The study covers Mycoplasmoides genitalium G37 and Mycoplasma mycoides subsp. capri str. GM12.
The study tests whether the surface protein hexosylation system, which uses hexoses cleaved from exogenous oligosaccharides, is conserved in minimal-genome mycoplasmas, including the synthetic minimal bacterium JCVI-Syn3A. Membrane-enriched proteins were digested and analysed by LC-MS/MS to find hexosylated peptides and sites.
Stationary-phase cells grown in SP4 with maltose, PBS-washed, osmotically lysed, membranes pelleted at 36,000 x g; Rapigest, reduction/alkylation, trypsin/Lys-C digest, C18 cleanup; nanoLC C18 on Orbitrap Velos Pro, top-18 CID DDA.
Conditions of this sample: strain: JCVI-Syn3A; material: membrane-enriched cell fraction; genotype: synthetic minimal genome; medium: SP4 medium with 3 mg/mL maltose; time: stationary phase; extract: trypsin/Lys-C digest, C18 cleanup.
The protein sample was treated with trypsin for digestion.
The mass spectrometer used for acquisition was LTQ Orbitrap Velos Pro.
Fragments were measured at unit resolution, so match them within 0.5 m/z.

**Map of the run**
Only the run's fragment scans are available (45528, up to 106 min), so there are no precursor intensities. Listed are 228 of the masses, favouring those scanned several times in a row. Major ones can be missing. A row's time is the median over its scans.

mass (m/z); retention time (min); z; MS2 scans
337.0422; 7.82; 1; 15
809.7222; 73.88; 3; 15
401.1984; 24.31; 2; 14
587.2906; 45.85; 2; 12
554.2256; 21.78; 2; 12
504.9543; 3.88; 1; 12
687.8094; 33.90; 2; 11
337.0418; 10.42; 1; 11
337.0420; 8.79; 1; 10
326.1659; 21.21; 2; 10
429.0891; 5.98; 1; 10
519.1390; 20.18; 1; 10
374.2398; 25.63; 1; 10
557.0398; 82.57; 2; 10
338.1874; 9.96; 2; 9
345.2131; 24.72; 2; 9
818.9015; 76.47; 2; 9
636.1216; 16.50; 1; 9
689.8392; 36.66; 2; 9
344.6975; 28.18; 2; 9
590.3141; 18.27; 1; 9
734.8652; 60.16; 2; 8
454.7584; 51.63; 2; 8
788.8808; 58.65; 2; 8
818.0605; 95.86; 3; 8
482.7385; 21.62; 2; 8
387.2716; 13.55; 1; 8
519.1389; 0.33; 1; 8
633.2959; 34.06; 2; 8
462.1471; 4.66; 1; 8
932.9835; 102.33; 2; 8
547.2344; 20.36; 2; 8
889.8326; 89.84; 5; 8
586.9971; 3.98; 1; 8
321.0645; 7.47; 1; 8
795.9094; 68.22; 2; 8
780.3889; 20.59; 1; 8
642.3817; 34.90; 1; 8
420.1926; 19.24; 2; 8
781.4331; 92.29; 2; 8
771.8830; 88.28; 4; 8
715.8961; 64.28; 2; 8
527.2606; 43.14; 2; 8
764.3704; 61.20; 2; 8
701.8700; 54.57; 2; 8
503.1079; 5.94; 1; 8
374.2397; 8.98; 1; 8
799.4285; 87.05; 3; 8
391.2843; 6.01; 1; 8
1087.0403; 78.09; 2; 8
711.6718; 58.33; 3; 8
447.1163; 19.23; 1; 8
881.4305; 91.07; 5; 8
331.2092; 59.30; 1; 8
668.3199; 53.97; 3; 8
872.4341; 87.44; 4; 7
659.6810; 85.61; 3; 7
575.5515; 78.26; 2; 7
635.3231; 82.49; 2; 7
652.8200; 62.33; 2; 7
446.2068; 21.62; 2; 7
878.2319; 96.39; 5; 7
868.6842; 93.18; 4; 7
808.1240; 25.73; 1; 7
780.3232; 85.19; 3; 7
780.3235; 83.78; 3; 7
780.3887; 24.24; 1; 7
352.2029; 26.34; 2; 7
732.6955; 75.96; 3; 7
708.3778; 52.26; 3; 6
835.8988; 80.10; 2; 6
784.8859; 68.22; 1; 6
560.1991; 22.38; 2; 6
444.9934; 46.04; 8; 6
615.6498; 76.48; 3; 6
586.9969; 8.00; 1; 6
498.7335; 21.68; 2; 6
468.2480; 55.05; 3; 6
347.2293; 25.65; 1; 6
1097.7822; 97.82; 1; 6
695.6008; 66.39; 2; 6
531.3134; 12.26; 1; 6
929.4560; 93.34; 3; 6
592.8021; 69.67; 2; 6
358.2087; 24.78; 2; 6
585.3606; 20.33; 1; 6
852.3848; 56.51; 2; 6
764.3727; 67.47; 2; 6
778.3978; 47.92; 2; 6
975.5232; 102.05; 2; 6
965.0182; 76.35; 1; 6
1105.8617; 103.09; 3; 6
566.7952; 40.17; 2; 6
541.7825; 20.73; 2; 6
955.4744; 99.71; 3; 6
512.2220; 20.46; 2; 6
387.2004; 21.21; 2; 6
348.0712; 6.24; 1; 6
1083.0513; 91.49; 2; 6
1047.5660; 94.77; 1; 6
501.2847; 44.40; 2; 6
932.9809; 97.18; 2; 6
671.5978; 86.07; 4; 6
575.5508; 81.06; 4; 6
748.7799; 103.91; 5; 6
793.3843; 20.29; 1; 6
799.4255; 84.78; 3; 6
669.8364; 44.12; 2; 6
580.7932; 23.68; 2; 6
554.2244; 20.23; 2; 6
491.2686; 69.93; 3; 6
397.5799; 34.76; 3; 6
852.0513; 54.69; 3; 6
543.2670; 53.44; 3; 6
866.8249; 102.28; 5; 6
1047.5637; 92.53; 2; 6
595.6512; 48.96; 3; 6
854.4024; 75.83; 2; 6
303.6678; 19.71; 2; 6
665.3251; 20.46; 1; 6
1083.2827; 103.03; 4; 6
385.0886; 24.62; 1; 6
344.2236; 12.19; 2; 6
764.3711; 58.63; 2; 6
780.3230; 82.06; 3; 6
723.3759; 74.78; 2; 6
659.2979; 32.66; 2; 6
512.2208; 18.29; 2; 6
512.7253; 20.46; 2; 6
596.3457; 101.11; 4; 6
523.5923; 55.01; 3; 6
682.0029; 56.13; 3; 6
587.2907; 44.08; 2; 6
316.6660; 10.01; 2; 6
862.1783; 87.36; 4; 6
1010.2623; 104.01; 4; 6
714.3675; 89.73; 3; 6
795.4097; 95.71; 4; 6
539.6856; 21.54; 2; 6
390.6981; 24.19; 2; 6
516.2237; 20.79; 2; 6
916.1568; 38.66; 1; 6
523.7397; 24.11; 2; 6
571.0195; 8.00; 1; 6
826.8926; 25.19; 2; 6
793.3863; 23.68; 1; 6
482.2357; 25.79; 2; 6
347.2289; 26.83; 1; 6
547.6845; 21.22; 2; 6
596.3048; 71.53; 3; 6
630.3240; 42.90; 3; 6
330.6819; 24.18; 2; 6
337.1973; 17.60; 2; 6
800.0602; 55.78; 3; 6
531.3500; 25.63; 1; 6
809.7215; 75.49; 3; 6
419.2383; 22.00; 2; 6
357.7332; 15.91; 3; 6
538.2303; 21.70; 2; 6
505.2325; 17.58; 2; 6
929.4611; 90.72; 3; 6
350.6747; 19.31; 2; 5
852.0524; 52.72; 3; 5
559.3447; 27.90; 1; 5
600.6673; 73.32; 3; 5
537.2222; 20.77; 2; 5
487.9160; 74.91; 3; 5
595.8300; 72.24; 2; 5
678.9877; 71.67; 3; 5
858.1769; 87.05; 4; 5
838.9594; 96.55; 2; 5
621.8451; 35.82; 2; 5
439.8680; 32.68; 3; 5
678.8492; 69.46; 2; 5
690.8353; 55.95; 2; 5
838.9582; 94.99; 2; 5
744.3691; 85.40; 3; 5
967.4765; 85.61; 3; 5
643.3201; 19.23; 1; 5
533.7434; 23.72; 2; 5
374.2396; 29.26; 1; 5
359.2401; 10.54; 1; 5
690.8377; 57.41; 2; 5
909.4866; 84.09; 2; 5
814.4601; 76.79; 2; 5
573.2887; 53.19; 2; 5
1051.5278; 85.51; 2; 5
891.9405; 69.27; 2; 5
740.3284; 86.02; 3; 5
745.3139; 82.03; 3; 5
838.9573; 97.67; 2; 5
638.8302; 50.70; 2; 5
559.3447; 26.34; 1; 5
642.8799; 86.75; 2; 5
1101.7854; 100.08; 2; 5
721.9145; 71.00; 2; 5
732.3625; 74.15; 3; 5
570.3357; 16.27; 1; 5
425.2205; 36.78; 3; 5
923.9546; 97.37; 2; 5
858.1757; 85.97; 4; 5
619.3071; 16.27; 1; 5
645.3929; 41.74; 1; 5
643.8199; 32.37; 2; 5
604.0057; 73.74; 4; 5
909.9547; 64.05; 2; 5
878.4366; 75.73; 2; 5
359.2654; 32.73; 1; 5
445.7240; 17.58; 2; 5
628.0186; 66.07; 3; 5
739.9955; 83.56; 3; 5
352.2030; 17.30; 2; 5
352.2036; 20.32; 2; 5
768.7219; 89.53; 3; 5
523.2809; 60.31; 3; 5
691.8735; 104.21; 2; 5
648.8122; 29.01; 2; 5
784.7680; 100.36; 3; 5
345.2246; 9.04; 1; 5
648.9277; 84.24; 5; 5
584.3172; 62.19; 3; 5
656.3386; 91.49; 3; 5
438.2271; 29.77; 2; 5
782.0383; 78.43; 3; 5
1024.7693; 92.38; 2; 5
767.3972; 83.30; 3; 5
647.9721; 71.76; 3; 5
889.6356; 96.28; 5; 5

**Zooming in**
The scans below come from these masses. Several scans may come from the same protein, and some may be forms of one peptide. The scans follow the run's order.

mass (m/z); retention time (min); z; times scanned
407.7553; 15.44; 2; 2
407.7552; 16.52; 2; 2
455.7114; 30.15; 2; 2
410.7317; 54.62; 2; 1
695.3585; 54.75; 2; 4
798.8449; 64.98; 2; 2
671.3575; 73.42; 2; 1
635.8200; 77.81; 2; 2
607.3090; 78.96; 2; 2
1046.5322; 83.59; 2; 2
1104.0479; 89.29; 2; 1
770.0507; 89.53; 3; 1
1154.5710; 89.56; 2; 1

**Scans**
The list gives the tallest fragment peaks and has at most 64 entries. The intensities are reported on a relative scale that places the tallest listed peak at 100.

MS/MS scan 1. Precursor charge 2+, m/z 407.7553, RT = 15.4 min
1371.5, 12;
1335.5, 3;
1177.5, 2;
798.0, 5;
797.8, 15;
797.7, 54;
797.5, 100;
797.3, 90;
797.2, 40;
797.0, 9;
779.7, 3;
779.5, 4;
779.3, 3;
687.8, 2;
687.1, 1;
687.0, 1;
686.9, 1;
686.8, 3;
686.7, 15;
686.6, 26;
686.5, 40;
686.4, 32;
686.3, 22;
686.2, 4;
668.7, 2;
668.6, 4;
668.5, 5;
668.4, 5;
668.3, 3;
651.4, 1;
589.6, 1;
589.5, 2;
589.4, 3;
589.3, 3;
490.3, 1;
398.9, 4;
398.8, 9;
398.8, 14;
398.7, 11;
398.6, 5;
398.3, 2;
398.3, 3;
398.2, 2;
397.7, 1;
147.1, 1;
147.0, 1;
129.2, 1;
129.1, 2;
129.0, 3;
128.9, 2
Top hit: KPVLTEK (probable)
Fragment ions: y1-H2O 129.1, y1 147.1, p-H2O²⁺ 398.8, y5 589.4, b6-NH3 651.4, y6 686.5

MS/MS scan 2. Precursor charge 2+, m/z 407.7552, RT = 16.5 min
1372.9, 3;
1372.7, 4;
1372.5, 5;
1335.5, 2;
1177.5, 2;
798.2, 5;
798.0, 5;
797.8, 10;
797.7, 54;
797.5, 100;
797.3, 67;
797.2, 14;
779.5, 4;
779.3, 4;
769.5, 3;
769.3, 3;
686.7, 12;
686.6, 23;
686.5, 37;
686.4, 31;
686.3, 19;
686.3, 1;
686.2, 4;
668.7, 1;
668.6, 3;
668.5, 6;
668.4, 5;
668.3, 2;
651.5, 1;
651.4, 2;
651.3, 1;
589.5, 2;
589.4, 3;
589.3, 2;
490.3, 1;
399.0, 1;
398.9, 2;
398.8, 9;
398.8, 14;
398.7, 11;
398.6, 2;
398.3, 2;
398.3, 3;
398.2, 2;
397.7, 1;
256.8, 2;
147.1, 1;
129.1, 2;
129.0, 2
The same precursor as scan 1. Recurring here: that scan's y1, y5 and y6.
Top hit: KPVLTEK (probable)
Fragment ions: y1 147.1, p-H2O²⁺ 398.8, y5 589.4, b6-NH3 651.4, y6 686.5

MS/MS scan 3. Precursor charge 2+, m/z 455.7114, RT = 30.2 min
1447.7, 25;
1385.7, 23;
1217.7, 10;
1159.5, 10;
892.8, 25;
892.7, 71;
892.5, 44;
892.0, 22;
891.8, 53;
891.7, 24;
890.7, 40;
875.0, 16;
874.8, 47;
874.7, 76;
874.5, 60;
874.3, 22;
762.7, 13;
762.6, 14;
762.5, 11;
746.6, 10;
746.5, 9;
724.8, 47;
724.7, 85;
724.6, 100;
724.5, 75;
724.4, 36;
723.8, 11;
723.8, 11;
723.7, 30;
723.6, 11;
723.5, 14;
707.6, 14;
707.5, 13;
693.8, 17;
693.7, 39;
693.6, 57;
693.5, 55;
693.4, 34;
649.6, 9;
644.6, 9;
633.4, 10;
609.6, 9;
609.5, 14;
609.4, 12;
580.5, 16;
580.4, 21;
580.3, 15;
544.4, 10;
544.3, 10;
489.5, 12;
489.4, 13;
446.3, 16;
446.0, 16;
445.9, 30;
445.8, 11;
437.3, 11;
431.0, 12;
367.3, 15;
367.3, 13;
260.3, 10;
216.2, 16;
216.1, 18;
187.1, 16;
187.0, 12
Top hit: GEDELYGK (probable)
Fragment ions: b2 187.1, y3 367.3, b5 544.3, y5 609.5, b6 707.5, y6 724.6, b7-H2O 746.6

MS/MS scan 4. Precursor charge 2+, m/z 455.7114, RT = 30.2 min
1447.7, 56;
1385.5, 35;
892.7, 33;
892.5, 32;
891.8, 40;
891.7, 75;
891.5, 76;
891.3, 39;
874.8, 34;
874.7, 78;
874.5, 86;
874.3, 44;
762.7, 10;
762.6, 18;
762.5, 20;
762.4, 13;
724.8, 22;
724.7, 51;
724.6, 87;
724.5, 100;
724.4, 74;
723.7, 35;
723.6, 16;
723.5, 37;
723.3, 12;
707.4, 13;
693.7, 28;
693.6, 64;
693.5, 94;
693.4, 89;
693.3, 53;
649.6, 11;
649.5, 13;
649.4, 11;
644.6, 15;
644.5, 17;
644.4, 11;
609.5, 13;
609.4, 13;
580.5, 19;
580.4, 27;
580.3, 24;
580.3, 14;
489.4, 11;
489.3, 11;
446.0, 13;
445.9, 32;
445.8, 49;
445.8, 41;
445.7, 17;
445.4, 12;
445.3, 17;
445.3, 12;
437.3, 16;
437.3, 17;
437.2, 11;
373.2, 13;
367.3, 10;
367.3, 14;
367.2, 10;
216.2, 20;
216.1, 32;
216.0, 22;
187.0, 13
Same precursor as scan 3 and at about the same time. Recurring here: that scan's b2, b6, y3, y5 and y6.
Top hit: GEDELYGK (probable)
Fragment ions: b2 187.0, y3 367.3, y5 609.4, b6 707.4, y6 724.5

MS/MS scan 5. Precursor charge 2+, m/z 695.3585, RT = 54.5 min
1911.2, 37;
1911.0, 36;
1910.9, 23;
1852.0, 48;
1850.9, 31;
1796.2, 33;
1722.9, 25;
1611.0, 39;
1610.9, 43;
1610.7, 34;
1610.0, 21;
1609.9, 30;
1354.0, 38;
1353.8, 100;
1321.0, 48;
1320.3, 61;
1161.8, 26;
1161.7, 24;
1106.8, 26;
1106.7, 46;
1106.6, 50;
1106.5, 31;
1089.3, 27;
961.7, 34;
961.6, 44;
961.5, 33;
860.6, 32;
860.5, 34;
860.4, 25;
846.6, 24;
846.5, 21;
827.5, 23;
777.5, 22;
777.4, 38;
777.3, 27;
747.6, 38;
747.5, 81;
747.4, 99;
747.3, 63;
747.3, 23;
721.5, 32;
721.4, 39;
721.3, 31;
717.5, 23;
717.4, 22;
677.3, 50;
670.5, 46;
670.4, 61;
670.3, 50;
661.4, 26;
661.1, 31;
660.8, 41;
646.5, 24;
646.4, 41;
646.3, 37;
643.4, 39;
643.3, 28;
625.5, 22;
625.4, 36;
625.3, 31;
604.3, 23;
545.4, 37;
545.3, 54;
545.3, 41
Top hit: VESLTITTPDGEK (probable)
Fragment ions: y5 545.3, b6-H2O 625.4, b6 643.4, y6 646.4, y7 747.4, b8-H2O 827.5, y8 860.5, y9 961.6, y11 1161.8

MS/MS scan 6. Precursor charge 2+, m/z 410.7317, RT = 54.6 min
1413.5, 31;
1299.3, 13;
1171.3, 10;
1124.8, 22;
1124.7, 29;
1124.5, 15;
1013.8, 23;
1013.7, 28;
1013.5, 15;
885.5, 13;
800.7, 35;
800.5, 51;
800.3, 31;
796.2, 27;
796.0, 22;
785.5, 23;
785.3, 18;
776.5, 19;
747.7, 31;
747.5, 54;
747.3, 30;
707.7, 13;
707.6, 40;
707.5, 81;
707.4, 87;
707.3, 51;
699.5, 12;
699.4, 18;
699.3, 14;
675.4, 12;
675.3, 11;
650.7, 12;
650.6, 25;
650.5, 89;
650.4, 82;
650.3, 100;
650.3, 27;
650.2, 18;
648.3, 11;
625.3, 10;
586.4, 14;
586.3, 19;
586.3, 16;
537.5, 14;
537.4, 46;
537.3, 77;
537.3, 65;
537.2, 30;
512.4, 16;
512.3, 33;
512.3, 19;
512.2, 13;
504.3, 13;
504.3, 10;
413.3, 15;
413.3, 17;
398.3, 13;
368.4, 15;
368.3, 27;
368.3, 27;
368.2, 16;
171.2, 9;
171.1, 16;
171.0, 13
Top hit: not identified

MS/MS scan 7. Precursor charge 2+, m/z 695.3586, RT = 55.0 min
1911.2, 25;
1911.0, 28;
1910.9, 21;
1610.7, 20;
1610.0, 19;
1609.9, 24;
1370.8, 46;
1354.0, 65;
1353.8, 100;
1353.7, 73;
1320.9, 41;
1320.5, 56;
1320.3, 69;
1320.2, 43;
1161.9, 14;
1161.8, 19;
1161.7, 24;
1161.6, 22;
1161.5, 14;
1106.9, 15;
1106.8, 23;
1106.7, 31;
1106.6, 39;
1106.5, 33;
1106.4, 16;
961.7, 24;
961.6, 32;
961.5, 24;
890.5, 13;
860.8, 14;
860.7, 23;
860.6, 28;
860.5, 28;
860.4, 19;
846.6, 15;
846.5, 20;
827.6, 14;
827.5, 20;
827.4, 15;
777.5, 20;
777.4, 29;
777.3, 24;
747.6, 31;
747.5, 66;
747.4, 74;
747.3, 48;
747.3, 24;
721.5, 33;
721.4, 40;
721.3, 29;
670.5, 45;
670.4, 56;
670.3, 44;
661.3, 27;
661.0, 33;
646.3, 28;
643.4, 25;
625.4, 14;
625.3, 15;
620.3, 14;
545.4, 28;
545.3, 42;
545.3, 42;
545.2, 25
Same precursor as scan 5. Recurring here: that scan's b6, y5, y6, y7, y8, y9 and y11.
Top hit: VESLTITTPDGEK (probable)
Fragment ions: y5 545.3, b6-H2O 625.3, b6 643.4, y6 646.3, y7 747.4, b8-H2O 827.5, y8 860.6, y9 961.6, y11 1161.7

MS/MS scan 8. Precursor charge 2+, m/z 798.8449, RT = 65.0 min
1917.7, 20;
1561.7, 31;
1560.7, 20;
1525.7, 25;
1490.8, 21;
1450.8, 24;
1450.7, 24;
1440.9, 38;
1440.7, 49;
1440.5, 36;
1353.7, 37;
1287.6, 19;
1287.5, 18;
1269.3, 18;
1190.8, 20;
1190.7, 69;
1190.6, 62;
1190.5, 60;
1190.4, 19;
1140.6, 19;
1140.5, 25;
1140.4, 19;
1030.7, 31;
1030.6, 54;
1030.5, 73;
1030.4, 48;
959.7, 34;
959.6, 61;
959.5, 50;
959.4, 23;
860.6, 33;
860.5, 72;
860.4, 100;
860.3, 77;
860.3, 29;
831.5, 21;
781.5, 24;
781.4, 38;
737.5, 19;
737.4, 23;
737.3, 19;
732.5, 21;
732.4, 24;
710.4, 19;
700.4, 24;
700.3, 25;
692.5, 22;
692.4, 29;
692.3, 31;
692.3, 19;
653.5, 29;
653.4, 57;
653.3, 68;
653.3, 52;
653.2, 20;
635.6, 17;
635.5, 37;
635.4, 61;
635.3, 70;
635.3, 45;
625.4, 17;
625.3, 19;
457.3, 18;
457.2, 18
Top hit: GVSYC[Carbamidomethyl]AVC[Carbamidomethyl]DGAFYK (probable)
Fragment ions: y3 457.3, y6 700.3, b7 737.4, y7 860.4, y8 959.6, y9 1030.5, b11 1140.5, y10 1190.7, b12 1287.6, y11 1353.7, y12 1440.7, b13 1450.8

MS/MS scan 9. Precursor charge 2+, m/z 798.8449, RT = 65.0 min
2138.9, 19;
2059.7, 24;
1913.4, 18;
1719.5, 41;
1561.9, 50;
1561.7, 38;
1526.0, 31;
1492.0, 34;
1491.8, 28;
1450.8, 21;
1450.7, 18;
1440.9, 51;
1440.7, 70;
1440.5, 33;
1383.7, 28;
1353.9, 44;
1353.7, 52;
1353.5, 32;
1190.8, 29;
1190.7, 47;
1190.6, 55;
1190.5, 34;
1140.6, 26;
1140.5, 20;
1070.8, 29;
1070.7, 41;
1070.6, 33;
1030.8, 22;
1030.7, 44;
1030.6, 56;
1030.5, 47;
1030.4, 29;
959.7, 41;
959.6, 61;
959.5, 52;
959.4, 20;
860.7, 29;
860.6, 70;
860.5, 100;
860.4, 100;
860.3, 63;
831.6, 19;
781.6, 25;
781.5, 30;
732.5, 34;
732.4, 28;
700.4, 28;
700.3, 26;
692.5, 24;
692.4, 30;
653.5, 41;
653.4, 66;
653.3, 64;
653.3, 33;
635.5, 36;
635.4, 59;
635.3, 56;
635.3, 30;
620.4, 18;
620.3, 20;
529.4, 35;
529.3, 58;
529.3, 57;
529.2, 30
The same precursor as scan 8 and at about the same time. The peaks in common include that scan's b13, y6, y7, y8, y9, y10, y11 and y12.
Top hit: GVSYC[Carbamidomethyl]AVC[Carbamidomethyl]DGAFYK (probable)
Fragment ions: b6-H2O 620.3, y6 700.4, y7 860.4, y8 959.6, y9 1030.6, b11 1140.6, y10 1190.6, y11 1353.7, y12 1440.7, b13 1450.8

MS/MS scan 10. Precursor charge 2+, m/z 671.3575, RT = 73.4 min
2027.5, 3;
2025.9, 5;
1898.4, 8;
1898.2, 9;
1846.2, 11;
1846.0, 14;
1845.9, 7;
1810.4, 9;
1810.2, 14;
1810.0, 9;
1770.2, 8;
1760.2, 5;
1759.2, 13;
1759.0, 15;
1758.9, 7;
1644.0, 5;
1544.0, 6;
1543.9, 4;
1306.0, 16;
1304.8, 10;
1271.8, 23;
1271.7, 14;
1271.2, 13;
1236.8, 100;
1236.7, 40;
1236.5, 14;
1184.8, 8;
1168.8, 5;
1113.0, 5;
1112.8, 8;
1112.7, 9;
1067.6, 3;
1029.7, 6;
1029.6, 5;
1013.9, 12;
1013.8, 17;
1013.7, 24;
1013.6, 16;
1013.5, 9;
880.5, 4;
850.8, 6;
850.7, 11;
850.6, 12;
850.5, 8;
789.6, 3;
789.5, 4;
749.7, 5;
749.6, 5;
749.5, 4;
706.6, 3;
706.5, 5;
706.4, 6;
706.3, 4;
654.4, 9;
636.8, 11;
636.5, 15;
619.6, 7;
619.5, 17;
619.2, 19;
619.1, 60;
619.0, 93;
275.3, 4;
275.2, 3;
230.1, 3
Top hit: DNVYTFLVDKK (probable)
Fragment ions: b2 230.1, y2 275.3, y6 749.6, y7 850.6, y8 1013.7, b9 1067.6, y9 1112.7

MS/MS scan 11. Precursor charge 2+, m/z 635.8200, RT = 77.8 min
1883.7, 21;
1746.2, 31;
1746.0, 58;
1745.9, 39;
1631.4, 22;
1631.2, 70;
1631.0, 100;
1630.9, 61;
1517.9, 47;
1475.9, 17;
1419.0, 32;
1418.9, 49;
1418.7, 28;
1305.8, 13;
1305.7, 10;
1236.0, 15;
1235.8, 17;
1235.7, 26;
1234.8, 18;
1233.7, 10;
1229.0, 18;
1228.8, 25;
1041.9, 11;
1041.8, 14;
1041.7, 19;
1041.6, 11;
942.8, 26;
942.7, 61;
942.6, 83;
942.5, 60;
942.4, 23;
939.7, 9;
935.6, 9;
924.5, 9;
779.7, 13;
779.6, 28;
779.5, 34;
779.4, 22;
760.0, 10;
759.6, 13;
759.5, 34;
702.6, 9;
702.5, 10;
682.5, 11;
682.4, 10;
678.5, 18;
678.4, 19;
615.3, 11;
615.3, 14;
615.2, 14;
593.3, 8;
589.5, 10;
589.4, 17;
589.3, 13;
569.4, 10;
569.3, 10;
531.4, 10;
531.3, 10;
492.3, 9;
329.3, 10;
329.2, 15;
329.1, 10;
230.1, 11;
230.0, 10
Top hit: DNVYTFLVD[Carbamidomethyl]K (unlikely)
Fragment ions: b2 230.1, b3 329.2, b4 492.3, y4 531.3, b5 593.3, y5 678.4, y6 779.5, y7-H2O or a8 924.5, b8-NH3 935.6, y7 942.6, y8 1041.7

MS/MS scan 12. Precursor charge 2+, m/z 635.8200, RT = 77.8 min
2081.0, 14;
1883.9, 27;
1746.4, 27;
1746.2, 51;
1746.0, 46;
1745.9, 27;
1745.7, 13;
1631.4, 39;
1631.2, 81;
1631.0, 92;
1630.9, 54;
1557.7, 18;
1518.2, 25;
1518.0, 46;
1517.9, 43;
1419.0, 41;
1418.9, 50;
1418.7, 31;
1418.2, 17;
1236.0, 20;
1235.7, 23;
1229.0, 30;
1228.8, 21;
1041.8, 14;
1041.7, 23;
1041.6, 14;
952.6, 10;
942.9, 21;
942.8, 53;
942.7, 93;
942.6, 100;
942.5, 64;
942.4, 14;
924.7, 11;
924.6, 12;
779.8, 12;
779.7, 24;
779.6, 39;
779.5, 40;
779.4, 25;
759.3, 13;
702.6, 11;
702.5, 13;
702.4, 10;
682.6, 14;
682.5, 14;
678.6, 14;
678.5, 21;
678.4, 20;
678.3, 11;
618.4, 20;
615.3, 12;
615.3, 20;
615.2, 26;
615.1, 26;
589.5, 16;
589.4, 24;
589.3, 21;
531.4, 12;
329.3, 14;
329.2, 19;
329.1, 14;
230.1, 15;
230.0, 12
Top hit: DNVYTFLVD[Carbamidomethyl]K (unlikely)
Fragment ions: b2 230.1, b3 329.2, y4 531.4, y5 678.5, y6 779.5, y7-H2O or a8 924.6, y7 942.6, b8 952.6, y8 1041.7

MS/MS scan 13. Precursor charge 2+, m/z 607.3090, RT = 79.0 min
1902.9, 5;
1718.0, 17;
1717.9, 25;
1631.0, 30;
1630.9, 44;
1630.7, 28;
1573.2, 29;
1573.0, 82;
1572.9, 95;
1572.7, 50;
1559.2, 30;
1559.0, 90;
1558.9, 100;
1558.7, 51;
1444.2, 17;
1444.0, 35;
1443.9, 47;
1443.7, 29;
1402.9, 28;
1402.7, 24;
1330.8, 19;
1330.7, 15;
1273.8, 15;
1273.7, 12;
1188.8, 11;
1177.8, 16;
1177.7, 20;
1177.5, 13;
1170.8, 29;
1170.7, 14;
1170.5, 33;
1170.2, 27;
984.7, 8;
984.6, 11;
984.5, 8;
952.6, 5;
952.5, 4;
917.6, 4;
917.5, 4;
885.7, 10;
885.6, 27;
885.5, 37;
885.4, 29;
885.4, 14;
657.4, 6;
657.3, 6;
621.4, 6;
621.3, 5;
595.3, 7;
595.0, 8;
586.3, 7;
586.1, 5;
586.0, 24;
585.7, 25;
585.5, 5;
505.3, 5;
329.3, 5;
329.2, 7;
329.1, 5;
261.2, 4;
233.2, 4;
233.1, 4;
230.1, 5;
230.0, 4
Relative to scan 10, the neutral mass is about 128.10 Da lighter. Recurring here: that scan's b2. Moved by the same mass: scan 10's y6 to 621.4 (y5 here), y8 to 885.5 (y7 here), y9 to 984.6 (y8 here).
Top hit: DNVYTFLVDK (probable)
Fragment ions: b2 230.1, b3 329.2, y5 621.4, y7 885.5, b8 952.6, y8 984.6

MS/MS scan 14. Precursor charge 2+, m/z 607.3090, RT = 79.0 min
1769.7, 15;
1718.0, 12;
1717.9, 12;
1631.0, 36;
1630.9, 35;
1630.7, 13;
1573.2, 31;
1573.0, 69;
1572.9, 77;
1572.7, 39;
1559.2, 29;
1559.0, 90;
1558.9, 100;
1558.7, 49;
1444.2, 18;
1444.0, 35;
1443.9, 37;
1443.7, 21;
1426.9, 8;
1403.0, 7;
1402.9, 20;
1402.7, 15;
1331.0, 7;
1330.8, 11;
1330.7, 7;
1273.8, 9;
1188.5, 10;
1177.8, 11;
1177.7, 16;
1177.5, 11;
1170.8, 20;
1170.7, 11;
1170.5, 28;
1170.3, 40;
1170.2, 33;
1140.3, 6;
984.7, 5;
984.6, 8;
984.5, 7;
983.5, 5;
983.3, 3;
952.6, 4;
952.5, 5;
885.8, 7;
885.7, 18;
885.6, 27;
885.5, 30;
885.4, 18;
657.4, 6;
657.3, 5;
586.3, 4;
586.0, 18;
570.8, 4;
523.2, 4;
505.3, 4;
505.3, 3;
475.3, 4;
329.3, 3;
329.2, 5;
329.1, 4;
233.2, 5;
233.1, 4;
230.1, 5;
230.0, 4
Same precursor as scan 13 and at about the same time. The peaks in common include that scan's b2, b3, b8, y7 and y8.
Top hit: DNVYTFLVDK (likely)
Fragment ions: b2 230.1, b3 329.2, b4-NH3 475.3, y7 885.5, b8 952.5, y8 984.6

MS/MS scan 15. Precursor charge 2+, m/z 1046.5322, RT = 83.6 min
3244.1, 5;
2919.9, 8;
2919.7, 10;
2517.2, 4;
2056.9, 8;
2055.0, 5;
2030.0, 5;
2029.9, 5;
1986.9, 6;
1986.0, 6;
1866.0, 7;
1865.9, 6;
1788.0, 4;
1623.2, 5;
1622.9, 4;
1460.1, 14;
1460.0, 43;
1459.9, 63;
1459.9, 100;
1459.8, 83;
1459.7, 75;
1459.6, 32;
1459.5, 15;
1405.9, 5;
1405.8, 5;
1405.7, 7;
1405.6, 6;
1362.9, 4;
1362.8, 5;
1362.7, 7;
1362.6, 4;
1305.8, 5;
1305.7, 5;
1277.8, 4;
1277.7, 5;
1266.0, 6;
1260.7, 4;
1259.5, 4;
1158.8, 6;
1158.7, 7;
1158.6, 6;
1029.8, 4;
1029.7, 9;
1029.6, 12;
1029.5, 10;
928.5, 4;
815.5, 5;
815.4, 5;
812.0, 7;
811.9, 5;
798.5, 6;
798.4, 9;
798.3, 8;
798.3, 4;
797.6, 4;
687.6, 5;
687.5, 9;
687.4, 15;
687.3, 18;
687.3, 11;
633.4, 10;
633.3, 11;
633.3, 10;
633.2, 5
Top hit: LIENYPGFETIQGPDLASK (confident)
Fragment ions: b5 633.3, y7 687.3, y8-H2O 797.6, y8-NH3 798.4, y15²⁺ 812.0, y8 815.4, y9 928.5, y10 1029.6, y11 1158.7, b11-H2O 1259.5, b11-NH3 1260.7, b11 1277.7, y12 1305.7, y13 1362.7, b12 1405.7, y14 1459.9, y15 1622.9, b16 1788.0, y17 1866.0

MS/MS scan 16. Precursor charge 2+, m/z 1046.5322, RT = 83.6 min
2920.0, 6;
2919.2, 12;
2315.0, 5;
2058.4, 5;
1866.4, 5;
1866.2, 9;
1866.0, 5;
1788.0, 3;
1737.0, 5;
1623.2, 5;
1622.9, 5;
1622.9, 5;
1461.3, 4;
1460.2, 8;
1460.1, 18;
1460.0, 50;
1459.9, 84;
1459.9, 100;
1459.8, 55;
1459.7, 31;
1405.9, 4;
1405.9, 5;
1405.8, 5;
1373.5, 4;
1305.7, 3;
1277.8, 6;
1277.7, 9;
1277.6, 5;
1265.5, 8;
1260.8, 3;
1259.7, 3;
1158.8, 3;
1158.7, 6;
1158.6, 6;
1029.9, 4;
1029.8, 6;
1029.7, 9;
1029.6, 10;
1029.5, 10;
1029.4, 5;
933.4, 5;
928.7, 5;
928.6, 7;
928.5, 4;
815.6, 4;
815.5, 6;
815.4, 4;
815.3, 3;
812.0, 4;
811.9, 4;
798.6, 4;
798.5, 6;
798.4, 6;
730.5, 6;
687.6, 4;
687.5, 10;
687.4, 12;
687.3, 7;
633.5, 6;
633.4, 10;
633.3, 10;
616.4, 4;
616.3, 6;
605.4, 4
Same precursor as scan 15 and at about the same time. Recurring here: that scan's y9, y10, y11, y12, y14, y15, y15²⁺ and y17.
Top hit: LIENYPGFETIQGPDLASK (confident)
Fragment ions: a5 605.4, b5-NH3 616.3, b5 633.3, y7 687.4, b6 730.5, y8-NH3 798.5, y15²⁺ 812.0, y8 815.5, y9 928.6, y17²⁺ 933.4, y10 1029.6, y11 1158.7, b11-H2O 1259.7, b11-NH3 1260.8, b11 1277.7, y12 1305.7, b12 1405.8, y14 1459.9, y15 1622.9, y16 1737.0, b16 1788.0, y17 1866.2

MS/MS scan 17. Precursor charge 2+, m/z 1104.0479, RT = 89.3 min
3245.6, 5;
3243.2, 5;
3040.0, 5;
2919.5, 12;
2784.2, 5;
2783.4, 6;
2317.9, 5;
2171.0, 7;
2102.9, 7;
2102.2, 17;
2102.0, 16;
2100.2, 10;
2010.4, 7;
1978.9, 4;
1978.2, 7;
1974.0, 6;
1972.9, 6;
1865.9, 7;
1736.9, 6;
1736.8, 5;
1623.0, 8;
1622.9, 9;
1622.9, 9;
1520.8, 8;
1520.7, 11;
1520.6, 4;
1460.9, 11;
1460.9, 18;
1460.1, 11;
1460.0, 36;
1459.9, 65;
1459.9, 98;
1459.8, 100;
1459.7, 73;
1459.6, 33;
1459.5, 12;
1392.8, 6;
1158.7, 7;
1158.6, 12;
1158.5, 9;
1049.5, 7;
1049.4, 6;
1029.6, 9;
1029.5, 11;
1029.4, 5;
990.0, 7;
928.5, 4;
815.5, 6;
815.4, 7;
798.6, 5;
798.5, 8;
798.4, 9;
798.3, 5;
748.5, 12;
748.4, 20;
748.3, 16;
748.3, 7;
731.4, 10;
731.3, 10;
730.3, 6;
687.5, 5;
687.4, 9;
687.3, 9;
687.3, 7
Relative to scan 15, this peptide measures about 115.03 Da heavier. The peaks in common include that scan's y7, y8, y9, y10, y11, y14, y15 and y17. Moved by the same mass: that scan's b5 to 748.4 (b6 here), b11 to 1392.8 (b12 here), b12 to 1520.7 (b13 here).
Top hit: DLIENYPGFETIQGPDLASK (confident)
Fragment ions: y7 687.3, b6-NH3 731.4, b6 748.4, y8-NH3 798.4, y8 815.4, y9 928.5, y18²⁺ 990.0, y10 1029.5, b9 1049.5, y11 1158.6, b12 1392.8, y14 1459.8, b13 1520.7, y15 1622.9, y16 1736.9, y17 1865.9, y18 1978.9

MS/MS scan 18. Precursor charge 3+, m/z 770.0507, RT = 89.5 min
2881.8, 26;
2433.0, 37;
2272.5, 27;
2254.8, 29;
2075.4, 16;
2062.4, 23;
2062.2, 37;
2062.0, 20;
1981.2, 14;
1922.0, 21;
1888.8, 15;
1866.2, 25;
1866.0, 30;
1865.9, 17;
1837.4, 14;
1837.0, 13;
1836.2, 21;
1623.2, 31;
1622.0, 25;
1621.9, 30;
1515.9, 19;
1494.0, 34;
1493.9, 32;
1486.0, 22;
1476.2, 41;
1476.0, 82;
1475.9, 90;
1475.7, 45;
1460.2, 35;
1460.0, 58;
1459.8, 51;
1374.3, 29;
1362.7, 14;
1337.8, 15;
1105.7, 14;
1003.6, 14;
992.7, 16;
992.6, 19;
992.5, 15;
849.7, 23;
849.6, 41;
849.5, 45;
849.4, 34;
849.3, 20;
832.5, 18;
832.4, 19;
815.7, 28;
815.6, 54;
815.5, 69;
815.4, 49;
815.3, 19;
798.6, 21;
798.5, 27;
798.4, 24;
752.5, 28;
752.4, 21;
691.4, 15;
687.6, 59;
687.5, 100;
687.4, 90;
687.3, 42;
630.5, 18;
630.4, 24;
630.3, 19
Relative to scan 17, this peptide measures about 101.05 Da heavier. Recurring here: scan 17's y7, y8, y14, y15 and y17. Moved by the same mass: scan 17's b6 to 849.5 (b7 here), b12 to 1494.0 (b13 here), b13 to 1621.9 (b14 here).
Top hit: TDLIENYPGFETIQGPDLASK (probable)
Fragment ions: y6 630.4, y7 687.5, y8-NH3 798.5, y8 815.5, b7-NH3 832.4, b7 849.5, b9 1003.6, y13 or b12-H2O 1362.7, y14 1460.0, b13-H2O 1475.9, b13 1494.0, b14 1621.9, y15 1623.2, y17 1866.0, b19 or y19-NH3 2075.4

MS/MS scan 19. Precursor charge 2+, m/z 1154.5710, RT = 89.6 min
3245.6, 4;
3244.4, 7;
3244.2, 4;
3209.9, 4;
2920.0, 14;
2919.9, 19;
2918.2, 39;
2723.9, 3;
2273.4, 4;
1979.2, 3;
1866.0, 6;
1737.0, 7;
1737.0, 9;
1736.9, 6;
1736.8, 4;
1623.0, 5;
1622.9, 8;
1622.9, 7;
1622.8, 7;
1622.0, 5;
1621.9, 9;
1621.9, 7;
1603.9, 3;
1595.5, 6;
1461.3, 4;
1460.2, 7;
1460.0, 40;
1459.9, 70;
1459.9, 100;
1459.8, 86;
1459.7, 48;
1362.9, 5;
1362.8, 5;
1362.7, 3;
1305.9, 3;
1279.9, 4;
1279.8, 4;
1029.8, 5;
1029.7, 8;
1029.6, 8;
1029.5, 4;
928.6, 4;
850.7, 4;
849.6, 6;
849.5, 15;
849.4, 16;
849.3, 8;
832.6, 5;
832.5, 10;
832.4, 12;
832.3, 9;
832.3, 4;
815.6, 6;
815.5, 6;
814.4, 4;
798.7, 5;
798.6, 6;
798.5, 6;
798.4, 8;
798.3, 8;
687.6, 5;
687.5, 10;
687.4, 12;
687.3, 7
Same neutral mass as scan 18, in a different charge state and at about the same time. Recurring here: scan 18's b7, b14, y7, y8, y14, y15 and y17.
Top hit: TDLIENYPGFETIQGPDLASK (confident)
Fragment ions: y7 687.4, y8-NH3 798.4, y8 815.5, b7-NH3 832.4, b7 849.4, y10 1029.6, b11 1279.8, y12 1305.9, y14 1459.9, b14-H2O 1603.9, b14 1621.9, y15 1623.0, y16 1737.0, y17 1866.0, y18 1979.2

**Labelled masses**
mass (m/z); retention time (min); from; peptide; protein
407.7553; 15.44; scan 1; KPVLTEK; rplW
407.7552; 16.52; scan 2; KPVLTEK; rplW
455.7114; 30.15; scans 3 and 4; GEDELYGK; trxB
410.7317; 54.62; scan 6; not assigned; -
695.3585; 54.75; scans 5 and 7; VESLTITTPDGEK; trxB
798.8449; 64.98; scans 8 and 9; GVSYC[Carbamidomethyl]AVC[Carbamidomethyl]DGAFYK; trxB
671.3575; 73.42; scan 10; DNVYTFLVDKK; rplW
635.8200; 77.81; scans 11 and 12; DNVYTFLVD[Carbamidomethyl]K (only a guess); rplW, if the peptide is right
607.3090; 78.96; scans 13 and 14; DNVYTFLVDK; rplW
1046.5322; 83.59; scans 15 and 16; LIENYPGFETIQGPDLASK; trxB
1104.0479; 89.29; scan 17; DLIENYPGFETIQGPDLASK; trxB
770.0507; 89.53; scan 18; TDLIENYPGFETIQGPDLASK; trxB
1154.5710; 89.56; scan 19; TDLIENYPGFETIQGPDLASK; trxB

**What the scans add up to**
- Scans 1, 2, 10 and 13: 3 peptides of Large ribosomal subunit protein uL23 (rplW, Q6MSM7, Mycoplasma mycoides). These scans cover residues 9-15 and 22-32 of its 94 residues. Scans 11, 12 and 14 may belong here too.
- Scans 3, 4, 5, 7, 8, 9, 15, 16, 17, 18 and 19: 6 peptides of Thioredoxin reductase (trxB, A0AAE2EJ00, Mycoplasma mycoides). These scans cover residues 49-69, 127-148 and 217-229 of its 310 residues.